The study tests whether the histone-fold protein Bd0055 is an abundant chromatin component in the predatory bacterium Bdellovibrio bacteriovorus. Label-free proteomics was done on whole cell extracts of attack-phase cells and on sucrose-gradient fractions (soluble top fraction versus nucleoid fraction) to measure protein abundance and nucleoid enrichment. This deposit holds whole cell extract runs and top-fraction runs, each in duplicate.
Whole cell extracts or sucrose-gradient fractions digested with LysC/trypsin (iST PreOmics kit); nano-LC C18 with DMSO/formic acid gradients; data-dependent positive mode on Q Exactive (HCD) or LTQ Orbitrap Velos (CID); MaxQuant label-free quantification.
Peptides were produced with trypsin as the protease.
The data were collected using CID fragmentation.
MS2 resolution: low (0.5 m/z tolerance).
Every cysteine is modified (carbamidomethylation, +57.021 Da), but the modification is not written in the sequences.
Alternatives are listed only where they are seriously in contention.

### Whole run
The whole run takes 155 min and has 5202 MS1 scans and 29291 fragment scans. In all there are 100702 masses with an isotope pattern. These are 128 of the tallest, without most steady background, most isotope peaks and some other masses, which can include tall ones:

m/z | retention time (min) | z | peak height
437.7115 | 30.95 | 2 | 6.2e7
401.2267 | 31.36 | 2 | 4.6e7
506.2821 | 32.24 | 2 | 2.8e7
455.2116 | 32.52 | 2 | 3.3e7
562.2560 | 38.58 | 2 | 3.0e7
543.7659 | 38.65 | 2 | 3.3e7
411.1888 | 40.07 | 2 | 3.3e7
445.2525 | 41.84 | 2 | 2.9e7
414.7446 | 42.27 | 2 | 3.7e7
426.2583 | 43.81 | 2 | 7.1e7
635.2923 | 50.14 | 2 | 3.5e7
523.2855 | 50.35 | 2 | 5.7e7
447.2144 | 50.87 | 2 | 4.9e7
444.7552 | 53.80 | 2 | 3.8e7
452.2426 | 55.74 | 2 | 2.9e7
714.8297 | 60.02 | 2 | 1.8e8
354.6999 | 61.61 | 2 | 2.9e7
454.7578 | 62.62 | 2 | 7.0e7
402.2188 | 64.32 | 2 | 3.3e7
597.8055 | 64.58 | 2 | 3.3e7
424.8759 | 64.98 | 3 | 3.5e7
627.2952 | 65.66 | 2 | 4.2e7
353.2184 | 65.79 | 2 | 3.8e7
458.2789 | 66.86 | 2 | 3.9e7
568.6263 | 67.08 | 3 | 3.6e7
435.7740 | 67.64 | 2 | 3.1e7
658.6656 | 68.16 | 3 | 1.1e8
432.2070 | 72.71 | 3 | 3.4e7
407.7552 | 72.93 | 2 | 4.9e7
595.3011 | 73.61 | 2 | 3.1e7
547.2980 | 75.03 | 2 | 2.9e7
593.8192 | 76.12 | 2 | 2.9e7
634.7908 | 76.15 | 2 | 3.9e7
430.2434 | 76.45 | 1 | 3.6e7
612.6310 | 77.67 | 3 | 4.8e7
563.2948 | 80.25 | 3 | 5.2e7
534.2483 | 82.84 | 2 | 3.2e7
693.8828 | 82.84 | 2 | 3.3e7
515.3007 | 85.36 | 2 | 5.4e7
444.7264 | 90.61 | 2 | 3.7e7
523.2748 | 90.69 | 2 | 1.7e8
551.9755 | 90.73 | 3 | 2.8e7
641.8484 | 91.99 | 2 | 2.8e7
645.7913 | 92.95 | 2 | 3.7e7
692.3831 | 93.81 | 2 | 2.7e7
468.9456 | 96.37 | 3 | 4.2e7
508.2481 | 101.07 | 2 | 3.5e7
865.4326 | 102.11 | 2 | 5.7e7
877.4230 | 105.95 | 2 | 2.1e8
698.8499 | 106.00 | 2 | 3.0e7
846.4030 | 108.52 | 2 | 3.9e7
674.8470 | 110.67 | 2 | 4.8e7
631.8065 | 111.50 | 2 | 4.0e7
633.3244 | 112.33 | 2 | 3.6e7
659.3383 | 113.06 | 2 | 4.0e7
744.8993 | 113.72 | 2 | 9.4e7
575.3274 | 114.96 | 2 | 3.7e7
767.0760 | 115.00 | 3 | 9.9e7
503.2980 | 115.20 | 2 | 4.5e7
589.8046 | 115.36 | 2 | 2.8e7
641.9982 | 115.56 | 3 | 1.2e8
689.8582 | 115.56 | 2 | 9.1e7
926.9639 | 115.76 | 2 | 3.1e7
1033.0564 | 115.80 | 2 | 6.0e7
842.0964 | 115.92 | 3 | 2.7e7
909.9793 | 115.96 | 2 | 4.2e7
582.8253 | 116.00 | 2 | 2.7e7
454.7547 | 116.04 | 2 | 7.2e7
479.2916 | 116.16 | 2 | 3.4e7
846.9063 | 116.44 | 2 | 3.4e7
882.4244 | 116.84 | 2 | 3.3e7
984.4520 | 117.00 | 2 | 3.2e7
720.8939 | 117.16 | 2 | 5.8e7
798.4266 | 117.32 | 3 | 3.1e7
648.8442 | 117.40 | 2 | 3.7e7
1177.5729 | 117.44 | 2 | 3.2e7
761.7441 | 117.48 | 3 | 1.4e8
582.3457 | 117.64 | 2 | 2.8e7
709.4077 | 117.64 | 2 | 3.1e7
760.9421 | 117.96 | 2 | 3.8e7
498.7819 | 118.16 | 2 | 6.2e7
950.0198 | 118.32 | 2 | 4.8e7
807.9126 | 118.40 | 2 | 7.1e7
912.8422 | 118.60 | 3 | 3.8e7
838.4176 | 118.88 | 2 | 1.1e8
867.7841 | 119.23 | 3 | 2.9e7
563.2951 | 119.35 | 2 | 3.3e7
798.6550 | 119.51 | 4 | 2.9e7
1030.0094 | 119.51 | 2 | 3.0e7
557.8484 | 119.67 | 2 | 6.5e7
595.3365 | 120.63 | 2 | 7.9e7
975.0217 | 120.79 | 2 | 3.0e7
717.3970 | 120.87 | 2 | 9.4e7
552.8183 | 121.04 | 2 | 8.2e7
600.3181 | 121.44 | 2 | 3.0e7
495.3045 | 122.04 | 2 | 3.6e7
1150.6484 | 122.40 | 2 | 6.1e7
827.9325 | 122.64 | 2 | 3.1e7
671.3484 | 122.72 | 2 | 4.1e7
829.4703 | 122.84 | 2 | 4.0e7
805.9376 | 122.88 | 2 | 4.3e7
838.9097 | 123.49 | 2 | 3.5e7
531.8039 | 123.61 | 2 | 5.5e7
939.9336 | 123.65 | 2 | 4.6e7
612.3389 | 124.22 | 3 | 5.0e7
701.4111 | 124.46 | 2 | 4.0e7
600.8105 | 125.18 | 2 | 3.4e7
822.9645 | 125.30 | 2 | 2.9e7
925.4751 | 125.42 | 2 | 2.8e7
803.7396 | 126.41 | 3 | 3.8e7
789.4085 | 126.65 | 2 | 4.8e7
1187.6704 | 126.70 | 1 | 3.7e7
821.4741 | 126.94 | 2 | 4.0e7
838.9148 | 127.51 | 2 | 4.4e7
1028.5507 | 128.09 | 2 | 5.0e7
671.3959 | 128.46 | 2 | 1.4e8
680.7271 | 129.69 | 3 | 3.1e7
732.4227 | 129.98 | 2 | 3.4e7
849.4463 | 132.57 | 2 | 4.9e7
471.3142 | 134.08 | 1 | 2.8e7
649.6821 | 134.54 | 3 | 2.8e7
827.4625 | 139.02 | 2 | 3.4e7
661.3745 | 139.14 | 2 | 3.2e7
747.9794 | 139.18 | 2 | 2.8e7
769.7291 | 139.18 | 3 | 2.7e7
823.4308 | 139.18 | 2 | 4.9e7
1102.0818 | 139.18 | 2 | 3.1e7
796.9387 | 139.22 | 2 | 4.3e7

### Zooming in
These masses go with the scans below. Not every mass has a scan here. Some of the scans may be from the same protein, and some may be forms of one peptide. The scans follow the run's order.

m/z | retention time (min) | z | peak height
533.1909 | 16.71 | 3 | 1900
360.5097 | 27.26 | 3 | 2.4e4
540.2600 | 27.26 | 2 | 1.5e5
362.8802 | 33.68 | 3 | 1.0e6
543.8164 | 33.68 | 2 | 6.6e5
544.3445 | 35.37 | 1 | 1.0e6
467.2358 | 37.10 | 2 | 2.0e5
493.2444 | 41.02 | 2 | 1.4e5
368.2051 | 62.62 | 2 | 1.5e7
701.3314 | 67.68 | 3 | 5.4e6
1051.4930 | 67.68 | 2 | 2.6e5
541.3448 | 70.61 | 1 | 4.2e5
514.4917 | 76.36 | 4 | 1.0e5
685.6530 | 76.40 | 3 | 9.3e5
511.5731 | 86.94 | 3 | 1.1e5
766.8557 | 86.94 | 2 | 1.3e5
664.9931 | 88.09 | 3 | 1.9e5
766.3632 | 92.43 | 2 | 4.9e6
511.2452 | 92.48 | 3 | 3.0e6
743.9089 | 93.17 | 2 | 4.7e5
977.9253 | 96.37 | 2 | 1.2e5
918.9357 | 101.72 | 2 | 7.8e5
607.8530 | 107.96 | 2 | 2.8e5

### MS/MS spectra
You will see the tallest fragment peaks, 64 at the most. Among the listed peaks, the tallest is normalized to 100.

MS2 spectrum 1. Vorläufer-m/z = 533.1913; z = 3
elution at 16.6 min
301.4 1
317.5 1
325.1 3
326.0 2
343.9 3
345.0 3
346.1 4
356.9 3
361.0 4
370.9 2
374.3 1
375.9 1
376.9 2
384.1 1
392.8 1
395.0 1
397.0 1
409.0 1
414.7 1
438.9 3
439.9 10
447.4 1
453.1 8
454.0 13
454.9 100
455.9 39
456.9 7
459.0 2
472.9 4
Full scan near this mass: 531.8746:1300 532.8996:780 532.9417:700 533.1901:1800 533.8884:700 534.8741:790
Annotation: -
Interpretation: unidentified

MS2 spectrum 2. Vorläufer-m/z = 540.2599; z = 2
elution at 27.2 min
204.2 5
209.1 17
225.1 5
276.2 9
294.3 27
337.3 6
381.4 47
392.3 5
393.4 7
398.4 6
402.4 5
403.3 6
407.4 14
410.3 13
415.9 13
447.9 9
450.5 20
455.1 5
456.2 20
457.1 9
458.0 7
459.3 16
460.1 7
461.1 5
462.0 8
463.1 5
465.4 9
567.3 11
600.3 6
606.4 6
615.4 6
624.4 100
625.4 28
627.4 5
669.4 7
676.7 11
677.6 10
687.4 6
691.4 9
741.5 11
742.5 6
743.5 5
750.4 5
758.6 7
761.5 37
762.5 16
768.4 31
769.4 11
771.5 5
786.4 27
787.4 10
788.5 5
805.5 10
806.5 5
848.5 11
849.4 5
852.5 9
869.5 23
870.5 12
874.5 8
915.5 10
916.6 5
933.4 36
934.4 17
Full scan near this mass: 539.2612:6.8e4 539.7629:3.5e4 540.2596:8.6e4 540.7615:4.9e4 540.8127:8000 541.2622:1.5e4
Annotation: y2 (294.3) | y3 (393.4) | y5 (567.3) | y6 (624.4) | y7 (761.5) | y7^2+ (381.4) | y8 (848.5) | b5 (456.2) | b7 (600.3) | b8 (687.4) | b9 (786.4) | b10 (933.4) | y2-H2O (276.2) | y6-H2O (606.4) | b8-H2O (669.4) | b9-H2O (768.4) | b10-H2O (915.5) | a3 (204.2) | y6 13C (625.4) | y7 13C (762.5) | b9-H2O 13C (769.4) | b9 13C (787.4) | y8 13C (849.4) | b10-H2O 13C (916.6) | b10 13C (934.4)
Interpretation: SGSSHGSSVFK (99%)
Source protein: histidine kinase (Bd3126, Q6MIM8)

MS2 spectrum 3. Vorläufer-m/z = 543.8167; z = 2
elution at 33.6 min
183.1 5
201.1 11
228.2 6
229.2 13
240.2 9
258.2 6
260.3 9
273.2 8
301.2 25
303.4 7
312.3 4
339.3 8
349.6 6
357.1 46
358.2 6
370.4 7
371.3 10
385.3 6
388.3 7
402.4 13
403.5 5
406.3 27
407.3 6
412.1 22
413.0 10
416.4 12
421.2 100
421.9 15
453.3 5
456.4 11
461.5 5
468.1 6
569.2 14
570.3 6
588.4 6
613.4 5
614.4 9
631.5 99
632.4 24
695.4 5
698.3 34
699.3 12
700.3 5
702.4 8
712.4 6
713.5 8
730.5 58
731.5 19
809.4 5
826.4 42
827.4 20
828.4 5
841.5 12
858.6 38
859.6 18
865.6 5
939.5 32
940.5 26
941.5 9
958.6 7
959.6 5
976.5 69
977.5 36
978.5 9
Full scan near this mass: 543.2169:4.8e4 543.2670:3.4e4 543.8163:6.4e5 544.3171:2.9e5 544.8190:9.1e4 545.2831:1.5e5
Annotation: y2 (303.4) | y3 (416.4) | y5 (631.5) | y6 (730.5) | y7 (858.6) | b2 (229.2) | b3 (357.1) | y5-H2O (613.4) | y5-NH3 (614.4) | y6-H2O (712.4) | y6-NH3 (713.5) | y7-NH3 (841.5) | b3-H2O (339.3) | a2 (201.1) | b3 13C (358.2) | y5 13C (632.4) | y6 13C (731.5) | y7 13C (859.6)
Interpretation: VEQVTNLRK (99%)
Source protein: Large ribosomal subunit protein uL10 (rplJ, Q6MJ05)

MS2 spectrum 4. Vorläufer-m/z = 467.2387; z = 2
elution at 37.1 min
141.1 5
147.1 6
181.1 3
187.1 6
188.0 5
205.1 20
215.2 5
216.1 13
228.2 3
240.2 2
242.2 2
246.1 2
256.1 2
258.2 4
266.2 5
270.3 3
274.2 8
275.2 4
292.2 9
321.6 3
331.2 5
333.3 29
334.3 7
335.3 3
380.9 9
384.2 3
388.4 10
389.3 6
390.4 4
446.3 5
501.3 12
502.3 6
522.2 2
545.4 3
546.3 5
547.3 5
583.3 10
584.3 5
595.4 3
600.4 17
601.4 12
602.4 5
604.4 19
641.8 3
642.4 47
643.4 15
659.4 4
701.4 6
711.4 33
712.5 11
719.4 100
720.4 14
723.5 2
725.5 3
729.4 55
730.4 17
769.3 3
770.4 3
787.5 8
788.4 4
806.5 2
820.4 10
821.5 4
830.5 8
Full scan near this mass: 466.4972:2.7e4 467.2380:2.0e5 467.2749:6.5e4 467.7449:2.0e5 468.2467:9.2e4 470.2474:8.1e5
Annotation: y1 (147.1) | y3 (333.3) | y4 (446.3) | y5 (545.4) | y6 (642.4) | y7 (729.4) | b2 (205.1) | b3 (292.2) | b8 (787.5) | y2-H2O (258.2) | b2-H2O (187.1) | b3-H2O (274.2) | b6-H2O (583.3) | b6-H2O 13C (584.3) | y6 13C (643.4) | y7 13C (730.4) | b8 13C (788.4)
Interpretation: GM(+15.99)SPVIGEK (99%)
Source protein: Bacterial transferase family protein (Bd2082, Q6MLD0)

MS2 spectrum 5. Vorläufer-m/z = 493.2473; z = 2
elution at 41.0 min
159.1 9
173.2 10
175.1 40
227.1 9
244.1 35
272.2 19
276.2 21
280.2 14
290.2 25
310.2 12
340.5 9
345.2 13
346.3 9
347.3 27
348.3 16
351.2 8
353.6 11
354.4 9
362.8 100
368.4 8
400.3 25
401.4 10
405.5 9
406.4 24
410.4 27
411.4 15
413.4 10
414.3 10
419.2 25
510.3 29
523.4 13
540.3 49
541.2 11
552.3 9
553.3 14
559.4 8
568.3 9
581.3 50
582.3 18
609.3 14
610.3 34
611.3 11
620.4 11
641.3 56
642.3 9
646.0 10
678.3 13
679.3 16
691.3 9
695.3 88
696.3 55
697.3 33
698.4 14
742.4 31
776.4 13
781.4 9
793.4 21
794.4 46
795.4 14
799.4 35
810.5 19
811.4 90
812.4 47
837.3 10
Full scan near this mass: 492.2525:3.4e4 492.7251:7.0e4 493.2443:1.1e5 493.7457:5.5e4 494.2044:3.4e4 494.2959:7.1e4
Annotation: y1 (175.1) | y2 (290.2) | y4 (540.3) | y5 (641.3) | y6 (742.4) | y7 (799.4) | y7^2+ (400.3) | b2 (244.1) | b3 (345.2) | b7 (811.4) | y7-H2O (781.4) | b6-H2O (678.3) | b7-H2O (793.4) | y4 13C (541.2) | y5 13C (642.3) | b7 13C (812.4)
Interpretation: WGTTLHDR (99%)
Source protein: Bacterial transferase family protein (Bd2082, Q6MLD0)

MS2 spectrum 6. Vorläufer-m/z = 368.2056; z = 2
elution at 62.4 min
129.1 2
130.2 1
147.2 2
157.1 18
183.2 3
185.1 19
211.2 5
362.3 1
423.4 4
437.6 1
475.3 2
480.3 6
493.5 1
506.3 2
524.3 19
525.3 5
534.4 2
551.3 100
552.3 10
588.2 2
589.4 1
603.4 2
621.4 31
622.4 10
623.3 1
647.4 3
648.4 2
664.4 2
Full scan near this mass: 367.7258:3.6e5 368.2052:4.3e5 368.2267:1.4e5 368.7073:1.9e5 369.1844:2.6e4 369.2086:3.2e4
Annotation: y1 (147.2) | y4 (480.3) | y5 (551.3) | y6 (664.4) | b2 (185.1) | y6-NH3 (647.4) | a2 (157.1) | y5 13C (552.3) | y6-NH3 13C (648.4)
Interpretation: ALADFAK (80%)
Source protein: Large ribosomal subunit protein uL10 (rplJ, Q6MJ05), if the peptide is right

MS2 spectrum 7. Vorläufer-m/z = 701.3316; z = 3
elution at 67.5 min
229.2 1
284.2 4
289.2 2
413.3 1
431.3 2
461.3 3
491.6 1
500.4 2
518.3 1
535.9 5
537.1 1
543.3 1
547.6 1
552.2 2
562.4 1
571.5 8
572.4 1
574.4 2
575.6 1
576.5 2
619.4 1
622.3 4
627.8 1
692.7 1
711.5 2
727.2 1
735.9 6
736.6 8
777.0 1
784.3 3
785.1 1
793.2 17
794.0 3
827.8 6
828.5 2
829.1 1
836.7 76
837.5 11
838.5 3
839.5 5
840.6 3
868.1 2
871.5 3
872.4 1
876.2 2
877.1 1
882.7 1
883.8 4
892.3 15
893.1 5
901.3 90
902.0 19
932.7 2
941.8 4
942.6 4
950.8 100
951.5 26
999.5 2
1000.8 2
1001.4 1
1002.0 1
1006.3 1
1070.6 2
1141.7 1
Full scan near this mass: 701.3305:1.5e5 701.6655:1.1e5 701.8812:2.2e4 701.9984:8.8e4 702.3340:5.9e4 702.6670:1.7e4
Annotation: y3 (289.2) | y5 (461.3) | y6 (574.4) | y8 (871.5) | y9 (999.5) | y10 (1070.6) | y10^2+ (535.9) | y11^2+ (571.5) | y14^2+ (735.9) | y15^2+ (793.2) | y16^2+ (836.7) | y17^2+ (901.3) | y18^2+ (950.8) | b4 (431.3) | b3-H2O (284.2) | y17-H2O^2+ or y17-NH3^2+ (892.3) | y8 13C (872.4)
Interpretation: TTVESNSELAAQCHLGDAAK (99%)
Source protein: Uncharacterized protein (Bd0161, Q6MRC7)

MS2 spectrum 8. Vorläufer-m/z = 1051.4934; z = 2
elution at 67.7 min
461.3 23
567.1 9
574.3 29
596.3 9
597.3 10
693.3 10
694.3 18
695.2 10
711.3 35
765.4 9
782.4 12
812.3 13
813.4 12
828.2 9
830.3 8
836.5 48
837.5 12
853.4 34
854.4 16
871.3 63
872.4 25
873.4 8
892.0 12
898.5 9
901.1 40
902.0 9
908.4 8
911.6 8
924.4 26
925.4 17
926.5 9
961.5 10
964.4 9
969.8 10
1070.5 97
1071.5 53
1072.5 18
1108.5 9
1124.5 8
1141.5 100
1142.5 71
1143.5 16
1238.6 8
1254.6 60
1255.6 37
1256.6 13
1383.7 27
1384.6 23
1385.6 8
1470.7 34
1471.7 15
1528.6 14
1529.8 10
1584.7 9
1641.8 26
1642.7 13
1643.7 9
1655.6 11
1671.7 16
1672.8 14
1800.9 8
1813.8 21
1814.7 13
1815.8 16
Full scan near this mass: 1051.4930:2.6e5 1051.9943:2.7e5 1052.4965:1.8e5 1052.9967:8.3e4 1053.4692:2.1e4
Same neutral mass as scan 7, in a different charge state and at about the same time. The peaks in common include that scan's y5, y6, y8, y10, y16^2+ and y17^2+.
Annotation: y5 (461.3) | y6 (574.3) | y7 (711.3) | y8 (871.3) | y10 (1070.5) | y11 (1141.5) | y12 (1254.6) | y13 (1383.7) | y14 (1470.7) | y15 (1584.7) | y16 (1671.7) | y16^2+ (836.5) | y17 (1800.9) | y17^2+ (901.1) | b9 (961.5) | b14 (1528.6) | b15 (1641.8) | b17 (1813.8) | y7-H2O (693.3) | y7-NH3 (694.3) | y8-H2O (853.4) | y11-NH3 (1124.5) | y17-H2O^2+ (892.0) | b8-H2O (830.3) | y7-NH3 13C (695.2) | y8-H2O 13C (854.4) | y8 13C (872.4) | y10 13C (1071.5) | y11 13C (1142.5) | y12 13C (1255.6) | y13 13C (1384.6) | y14 13C (1471.7) | b14 13C (1529.8) | b15 13C (1642.7) | y16 13C (1672.8) | b17 13C (1814.7)
Interpretation: TTVESNSELAAQCHLGDAAK (99%)
Source protein: Uncharacterized protein (Bd0161, Q6MRC7)

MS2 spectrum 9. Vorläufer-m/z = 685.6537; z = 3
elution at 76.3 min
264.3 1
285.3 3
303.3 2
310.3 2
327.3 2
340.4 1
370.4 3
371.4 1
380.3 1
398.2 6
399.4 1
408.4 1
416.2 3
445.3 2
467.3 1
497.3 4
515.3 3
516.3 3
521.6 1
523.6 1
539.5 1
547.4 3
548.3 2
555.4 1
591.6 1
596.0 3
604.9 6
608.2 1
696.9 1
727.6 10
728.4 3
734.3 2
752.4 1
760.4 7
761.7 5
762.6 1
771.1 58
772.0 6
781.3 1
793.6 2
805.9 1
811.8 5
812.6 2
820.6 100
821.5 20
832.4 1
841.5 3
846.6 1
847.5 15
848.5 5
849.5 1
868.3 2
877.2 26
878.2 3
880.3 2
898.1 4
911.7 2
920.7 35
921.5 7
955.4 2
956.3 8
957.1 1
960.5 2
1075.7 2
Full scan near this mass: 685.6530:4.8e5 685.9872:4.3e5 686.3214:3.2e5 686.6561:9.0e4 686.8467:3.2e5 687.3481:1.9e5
Annotation: y9^2+ (516.3) | y12^2+ (727.6) | y13^2+ (771.1) | y14^2+ (820.6) | y16^2+ (920.7) | y17^2+ (956.3) | b5 (416.2) | b6 (515.3) | b5-H2O (398.2) | b6-H2O (497.3) | a8 (734.3) | b5-H2O 13C (399.4)
Interpretation: SGASIVSCDM(+15.99)TDEAALQKR (99%)
Source protein: a variant or close relative of Oxidoreductase (fabG, Q6MLN8)

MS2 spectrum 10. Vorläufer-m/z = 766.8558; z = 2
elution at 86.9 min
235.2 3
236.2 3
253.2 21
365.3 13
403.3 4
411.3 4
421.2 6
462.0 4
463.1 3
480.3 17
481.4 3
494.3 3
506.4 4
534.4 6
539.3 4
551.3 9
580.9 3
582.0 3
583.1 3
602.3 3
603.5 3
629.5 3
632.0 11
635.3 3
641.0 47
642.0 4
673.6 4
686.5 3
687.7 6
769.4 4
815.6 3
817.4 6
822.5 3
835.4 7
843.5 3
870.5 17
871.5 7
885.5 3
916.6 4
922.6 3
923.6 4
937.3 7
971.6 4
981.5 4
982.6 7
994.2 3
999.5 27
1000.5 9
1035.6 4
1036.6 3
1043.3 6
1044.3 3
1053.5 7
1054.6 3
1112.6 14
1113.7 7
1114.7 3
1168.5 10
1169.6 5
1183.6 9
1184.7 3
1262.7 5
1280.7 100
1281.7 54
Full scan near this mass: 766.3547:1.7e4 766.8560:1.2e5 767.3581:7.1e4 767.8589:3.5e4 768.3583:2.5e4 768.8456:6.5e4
Annotation: y3 (365.3) | y4 (480.3) | y5 (551.3) | y7 (769.4) | y8 (870.5) | y9 (999.5) | y10 (1112.6) | y11 (1183.6) | y12 (1280.7) | y12^2+ (641.0) | b2 (253.2) | b4 (421.2) | b5 (534.4) | b8 (835.4) | b10 (1053.5) | b11 (1168.5) | y9-H2O (981.5) | y12-H2O (1262.7) | y12-H2O^2+ (632.0) | b2-H2O (235.2) | b4-H2O (403.3) | b8-H2O (817.4) | b10-H2O (1035.6) | y4 13C (481.4) | y8 13C (871.5) | y9 13C (1000.5) | b10-H2O 13C (1036.6) | b10 13C (1054.6) | y10 13C (1113.7) | b11 13C (1169.6) | y11 13C (1184.7) | y12 13C (1281.7)
Interpretation: DHPAIETAFAN(+0.98)SMK (99%)
Source protein: Large ribosomal subunit protein uL10 (rplJ, Q6MJ05)

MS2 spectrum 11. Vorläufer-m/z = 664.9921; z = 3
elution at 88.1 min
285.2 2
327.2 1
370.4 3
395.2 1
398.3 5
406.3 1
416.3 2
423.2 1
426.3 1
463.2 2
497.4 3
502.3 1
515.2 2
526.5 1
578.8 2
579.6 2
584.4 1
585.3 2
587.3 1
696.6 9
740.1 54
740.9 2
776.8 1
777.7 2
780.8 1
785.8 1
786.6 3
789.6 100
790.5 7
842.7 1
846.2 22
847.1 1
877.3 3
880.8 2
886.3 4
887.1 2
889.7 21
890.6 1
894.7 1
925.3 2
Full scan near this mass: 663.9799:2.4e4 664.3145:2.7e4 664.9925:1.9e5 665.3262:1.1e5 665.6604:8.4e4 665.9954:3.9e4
Annotation: y12^2+ (696.6) | y13^2+ (740.1) | y14^2+ (789.6) | y16^2+ (889.7) | y17^2+ (925.3) | b9 (877.3) | b5-H2O (398.3) | b6-H2O (497.4) | y15^2+ or b17^2+ (846.2)
Interpretation: SGASIVSCDLSDEAALNKR (90%)
Source protein: Oxidoreductase (fabG, Q6MLN8)

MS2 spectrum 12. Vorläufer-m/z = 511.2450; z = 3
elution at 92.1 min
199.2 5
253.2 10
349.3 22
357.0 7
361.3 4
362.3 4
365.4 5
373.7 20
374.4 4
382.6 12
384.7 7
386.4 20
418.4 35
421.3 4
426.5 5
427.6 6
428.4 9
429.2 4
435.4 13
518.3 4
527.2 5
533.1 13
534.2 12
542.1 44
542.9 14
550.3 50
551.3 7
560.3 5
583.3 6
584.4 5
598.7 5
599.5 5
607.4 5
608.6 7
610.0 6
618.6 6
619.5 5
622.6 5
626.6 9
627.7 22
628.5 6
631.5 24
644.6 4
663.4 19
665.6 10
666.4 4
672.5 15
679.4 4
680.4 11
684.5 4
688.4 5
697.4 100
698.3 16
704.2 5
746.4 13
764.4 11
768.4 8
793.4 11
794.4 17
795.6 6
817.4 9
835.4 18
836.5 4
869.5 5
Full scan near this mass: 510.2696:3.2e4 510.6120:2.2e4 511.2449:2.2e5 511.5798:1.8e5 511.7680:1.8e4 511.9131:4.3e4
Compared with scan 10, this peptide measures about 0.98 Da lighter. Recurring here: scan 10's b2, b4, b8 and y3.
Annotation: y3 (365.4) | y5 (550.3) | y6 (697.4) | y6^2+ (349.3) | y7 (768.4) | y7^2+ (384.7) | y8 (869.5) | y8^2+ (435.4) | b2 (253.2) | b4 (421.3) | b6 (663.4) | b7 (764.4) | b7^2+ (382.6) | b8 (835.4) | b8^2+ (418.4) | b12^2+ (627.7) | y6-H2O (679.4) | y6-NH3 (680.4) | y12-H2O^2+ (631.5) | b7-H2O (746.4) | b7-H2O^2+ (373.7) | b8-H2O (817.4) | y5 13C (551.3) | y6 13C (698.3) | b8 13C (836.5)
Interpretation: DHPAIETAFANSMK (99%)
Source protein: Large ribosomal subunit protein uL10 (rplJ, Q6MJ05)

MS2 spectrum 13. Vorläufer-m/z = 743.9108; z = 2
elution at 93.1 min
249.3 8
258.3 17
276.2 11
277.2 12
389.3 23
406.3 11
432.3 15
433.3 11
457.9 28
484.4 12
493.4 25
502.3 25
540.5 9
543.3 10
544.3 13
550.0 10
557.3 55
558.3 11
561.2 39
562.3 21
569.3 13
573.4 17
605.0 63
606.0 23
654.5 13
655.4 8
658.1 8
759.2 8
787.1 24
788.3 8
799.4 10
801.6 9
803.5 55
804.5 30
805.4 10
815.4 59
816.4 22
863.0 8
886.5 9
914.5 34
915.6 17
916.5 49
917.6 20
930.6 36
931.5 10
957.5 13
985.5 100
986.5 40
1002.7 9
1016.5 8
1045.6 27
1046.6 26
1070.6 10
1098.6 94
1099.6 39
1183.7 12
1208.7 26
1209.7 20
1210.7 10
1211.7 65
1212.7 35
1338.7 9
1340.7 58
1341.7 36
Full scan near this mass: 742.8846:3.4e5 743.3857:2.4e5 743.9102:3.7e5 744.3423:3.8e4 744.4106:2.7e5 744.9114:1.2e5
Annotation: y2 (276.2) | y3 (389.3) | y4 (502.3) | y5 (573.4) | y7 (801.6) | y8 (930.6) | y9 (1045.6) | b5 (557.3) | b7 (815.4) | b8 (914.5) | b8^2+ (457.9) | b9 (985.5) | b9^2+ (493.4) | b10 (1098.6) | b10^2+ (550.0) | b11 (1211.7) | b12 (1340.7) | y2-H2O (258.3) | y6-H2O (654.5) | a8 (886.5) | a10 (1070.6) | a11 (1183.7) | y4-H2O or b9-H2O^2+ (484.4) | b5 13C (558.3) | b7 13C (816.4) | b8 13C (915.6) | y8 13C (931.5) | b9 13C (986.5) | b10 13C (1099.6) | b11 13C (1212.7) | b12 13C (1341.7)
Interpretation: RALTDEEVALLEK (99%)
Source protein: Bacterial transferase family protein (Bd2082, Q6MLD0)

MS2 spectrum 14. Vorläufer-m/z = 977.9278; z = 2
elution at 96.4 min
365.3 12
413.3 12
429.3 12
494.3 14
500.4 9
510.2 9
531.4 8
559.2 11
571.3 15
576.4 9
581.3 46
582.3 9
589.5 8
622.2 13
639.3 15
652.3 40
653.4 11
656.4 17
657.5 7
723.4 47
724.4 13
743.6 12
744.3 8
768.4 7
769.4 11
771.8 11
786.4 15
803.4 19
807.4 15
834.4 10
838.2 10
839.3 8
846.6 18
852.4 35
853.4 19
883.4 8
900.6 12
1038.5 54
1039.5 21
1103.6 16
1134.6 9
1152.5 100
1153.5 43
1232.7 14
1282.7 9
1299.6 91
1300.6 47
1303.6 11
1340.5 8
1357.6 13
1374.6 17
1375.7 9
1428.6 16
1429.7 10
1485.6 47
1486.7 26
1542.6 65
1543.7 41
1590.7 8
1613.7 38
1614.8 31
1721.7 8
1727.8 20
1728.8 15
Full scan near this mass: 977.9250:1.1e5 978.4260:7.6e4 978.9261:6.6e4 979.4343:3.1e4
Annotation: y3 (365.3) | y4 (494.3) | y5 (581.3) | y6 (652.3) | y7 (723.4) | y8 (852.4) | y10 (1038.5) | y11 (1152.5) | y12 (1299.6) | y13 (1428.6) | y14 (1485.6) | y14^2+ (743.6) | y15 (1542.6) | y15^2+ (771.8) | y16 (1613.7) | y16^2+ (807.4) | y17 (1727.8) | b4 (413.3) | b7 (656.4) | b8 (803.4) | b11 (1103.6) | b13 (1303.6) | b14 (1374.6) | b16 (1590.7) | b17 (1721.7) | y8-H2O (834.4) | y11-H2O (1134.6) | b6-NH3 (510.2) | b7-NH3 (639.3) | b8-NH3 (786.4) | b14-NH3 (1357.6) | y5 13C (582.3) | y6 13C (653.4) | b7 13C (657.5) | y7 13C (724.4) | y8 13C (853.4) | y10 13C (1039.5) | y11 13C (1153.5) | y12 13C (1300.6) | b14 13C (1375.7) | y13 13C (1429.7) | y14 13C (1486.7) | y15 13C (1543.7) | y16 13C (1614.8) | y17 13C (1728.8)
Interpretation: NINAGGEFNADEAASEMSK (99%)
Source protein: Uncharacterized protein (Bd2132, Q6ML85)

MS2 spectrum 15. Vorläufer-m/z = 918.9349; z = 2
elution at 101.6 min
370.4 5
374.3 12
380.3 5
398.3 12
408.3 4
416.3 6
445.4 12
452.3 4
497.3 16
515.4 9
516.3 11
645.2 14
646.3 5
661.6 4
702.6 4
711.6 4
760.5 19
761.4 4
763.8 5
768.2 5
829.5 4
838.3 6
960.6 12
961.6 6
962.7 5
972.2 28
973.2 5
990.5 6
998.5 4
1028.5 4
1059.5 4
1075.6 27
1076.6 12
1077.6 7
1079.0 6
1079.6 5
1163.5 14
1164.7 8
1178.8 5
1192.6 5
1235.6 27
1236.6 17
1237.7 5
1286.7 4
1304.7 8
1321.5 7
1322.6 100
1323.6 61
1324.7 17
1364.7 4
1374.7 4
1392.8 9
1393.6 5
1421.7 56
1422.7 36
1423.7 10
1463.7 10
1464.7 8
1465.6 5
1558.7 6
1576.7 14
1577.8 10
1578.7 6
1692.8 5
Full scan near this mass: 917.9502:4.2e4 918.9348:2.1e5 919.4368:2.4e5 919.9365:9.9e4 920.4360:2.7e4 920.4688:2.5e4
Annotation: y3 (374.3) | y4 (445.4) | y5 (516.3) | y6 (645.2) | y7 (760.5) | y9 (960.6) | y10 (1075.6) | y11 (1235.6) | y12 (1322.6) | y13 (1421.7) | y13^2+ (711.6) | y16 (1692.8) | b5 (416.3) | b6 (515.4) | b10 (990.5) | b11 (1077.6) | b12 (1192.6) | b13 (1321.5) | b14 (1392.8) | b15 (1463.7) | b16 (1576.7) | y8-H2O (829.5) | y12-H2O (1304.7) | b5-H2O (398.3) | b6-H2O (497.3) | b11-H2O (1059.5) | b14-H2O (1374.7) | b16-H2O (1558.7) | a14 (1364.7) | y6 13C (646.3) | y7 13C (761.4) | y9 13C (961.6) | y10 13C (1076.6) | y11 13C (1236.6) | y12 13C (1323.6) | b14 13C (1393.6) | y13 13C (1422.7) | b15 13C (1464.7) | b16 13C (1577.8)
Interpretation: SGASIVSCDLSDEAALNK (99%)
Source protein: Oxidoreductase (fabG, Q6MLN8)

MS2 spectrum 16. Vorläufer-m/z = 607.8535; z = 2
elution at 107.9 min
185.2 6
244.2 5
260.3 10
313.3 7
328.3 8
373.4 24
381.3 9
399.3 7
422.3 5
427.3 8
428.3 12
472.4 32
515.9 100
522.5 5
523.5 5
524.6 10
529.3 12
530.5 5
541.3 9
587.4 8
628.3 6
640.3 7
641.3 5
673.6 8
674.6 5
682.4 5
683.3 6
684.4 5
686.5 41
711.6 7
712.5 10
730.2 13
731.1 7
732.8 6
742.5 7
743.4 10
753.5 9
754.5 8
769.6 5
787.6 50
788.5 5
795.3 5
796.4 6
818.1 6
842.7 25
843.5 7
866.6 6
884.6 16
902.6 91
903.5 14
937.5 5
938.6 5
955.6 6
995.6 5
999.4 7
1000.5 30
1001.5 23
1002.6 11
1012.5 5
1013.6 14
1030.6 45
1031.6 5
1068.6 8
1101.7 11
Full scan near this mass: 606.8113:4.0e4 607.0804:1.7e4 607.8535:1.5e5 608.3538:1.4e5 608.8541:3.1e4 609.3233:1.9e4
Annotation: y2 (260.3) | y3 (373.4) | y4 (472.4) | y5 (587.4) | y6 (686.5) | y7 (787.6) | y8 (902.6) | y9 (1030.6) | y9^2+ (515.9) | y10 (1101.7) | b2 (185.2) | b3 (313.3) | b4 (428.3) | b5 (529.3) | b6 (628.3) | b7 (743.4) | b9 (955.6) | b10 (1068.6) | y7-H2O (769.6) | y8-H2O (884.6) | y9-NH3 (1013.6) | b9-H2O (937.5) | y7 13C (788.5) | y8 13C (903.5) | y9 13C (1031.6)
Interpretation: LAQDTVDVLLK (99%)
Source protein: Uncharacterized protein (Bd2132, Q6ML85)

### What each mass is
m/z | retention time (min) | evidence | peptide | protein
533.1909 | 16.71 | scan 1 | unknown | -
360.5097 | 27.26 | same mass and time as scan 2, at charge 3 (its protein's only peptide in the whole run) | SGSSHGSSVFK | histidine kinase (Q6MIM8) (rests on one peptide)
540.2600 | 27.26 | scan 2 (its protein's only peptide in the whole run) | SGSSHGSSVFK | histidine kinase (Q6MIM8) (rests on one peptide)
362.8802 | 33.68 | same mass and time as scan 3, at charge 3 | VEQVTNLRK | rplJ
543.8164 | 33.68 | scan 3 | VEQVTNLRK | rplJ
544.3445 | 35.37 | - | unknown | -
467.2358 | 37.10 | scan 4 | GM(+15.99)SPVIGEK | Bacterial transferase family protein (Q6MLD0)
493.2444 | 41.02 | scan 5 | WGTTLHDR | Bacterial transferase family protein (Q6MLD0)
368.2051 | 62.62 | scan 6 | ALADFAK (uncertain) | rplJ, if the peptide is right
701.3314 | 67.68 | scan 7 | TTVESNSELAAQCHLGDAAK | Uncharacterized protein (Q6MRC7)
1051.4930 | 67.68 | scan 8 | TTVESNSELAAQCHLGDAAK | Uncharacterized protein (Q6MRC7)
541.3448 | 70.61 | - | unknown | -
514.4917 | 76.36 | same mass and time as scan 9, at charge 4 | SGASIVSCDM(+15.99)TDEAALQKR | a variant or close relative of fabG
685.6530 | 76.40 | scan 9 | SGASIVSCDM(+15.99)TDEAALQKR | a variant or close relative of fabG
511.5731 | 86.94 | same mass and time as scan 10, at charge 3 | DHPAIETAFAN(+0.98)SMK | rplJ
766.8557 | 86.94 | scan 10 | DHPAIETAFAN(+0.98)SMK | rplJ
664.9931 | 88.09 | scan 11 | SGASIVSCDLSDEAALNKR | fabG
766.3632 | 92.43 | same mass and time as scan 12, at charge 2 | DHPAIETAFANSMK | rplJ
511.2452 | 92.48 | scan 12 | DHPAIETAFANSMK | rplJ
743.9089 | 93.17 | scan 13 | RALTDEEVALLEK | Bacterial transferase family protein (Q6MLD0)
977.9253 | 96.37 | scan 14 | NINAGGEFNADEAASEMSK | Uncharacterized protein (Q6ML85)
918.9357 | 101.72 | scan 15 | SGASIVSCDLSDEAALNK | fabG
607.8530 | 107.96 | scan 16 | LAQDTVDVLLK | Uncharacterized protein (Q6ML85)

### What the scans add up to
- Scans 3, 10 and 12: 2 peptides of Large ribosomal subunit protein uL10 (rplJ, Q6MJ05). These scans cover residues 40-48 and 71-84 of its 182 residues. Scan 6 may belong here too.
- Scans 4, 5 and 13: 3 peptides of Bacterial transferase family protein (Bd2082, Q6MLD0). These scans cover residues 10-18, 73-80 and 145-157 of its 169 residues.
- Scans 9, 11 and 15: 3 peptides of Oxidoreductase (fabG, Q6MLN8) or of its close relatives.
- Scans 14 and 16: 2 peptides of Uncharacterized protein (Bd2132, Q6ML85). These scans cover residues 93-103 and 249-267 of its 323 residues.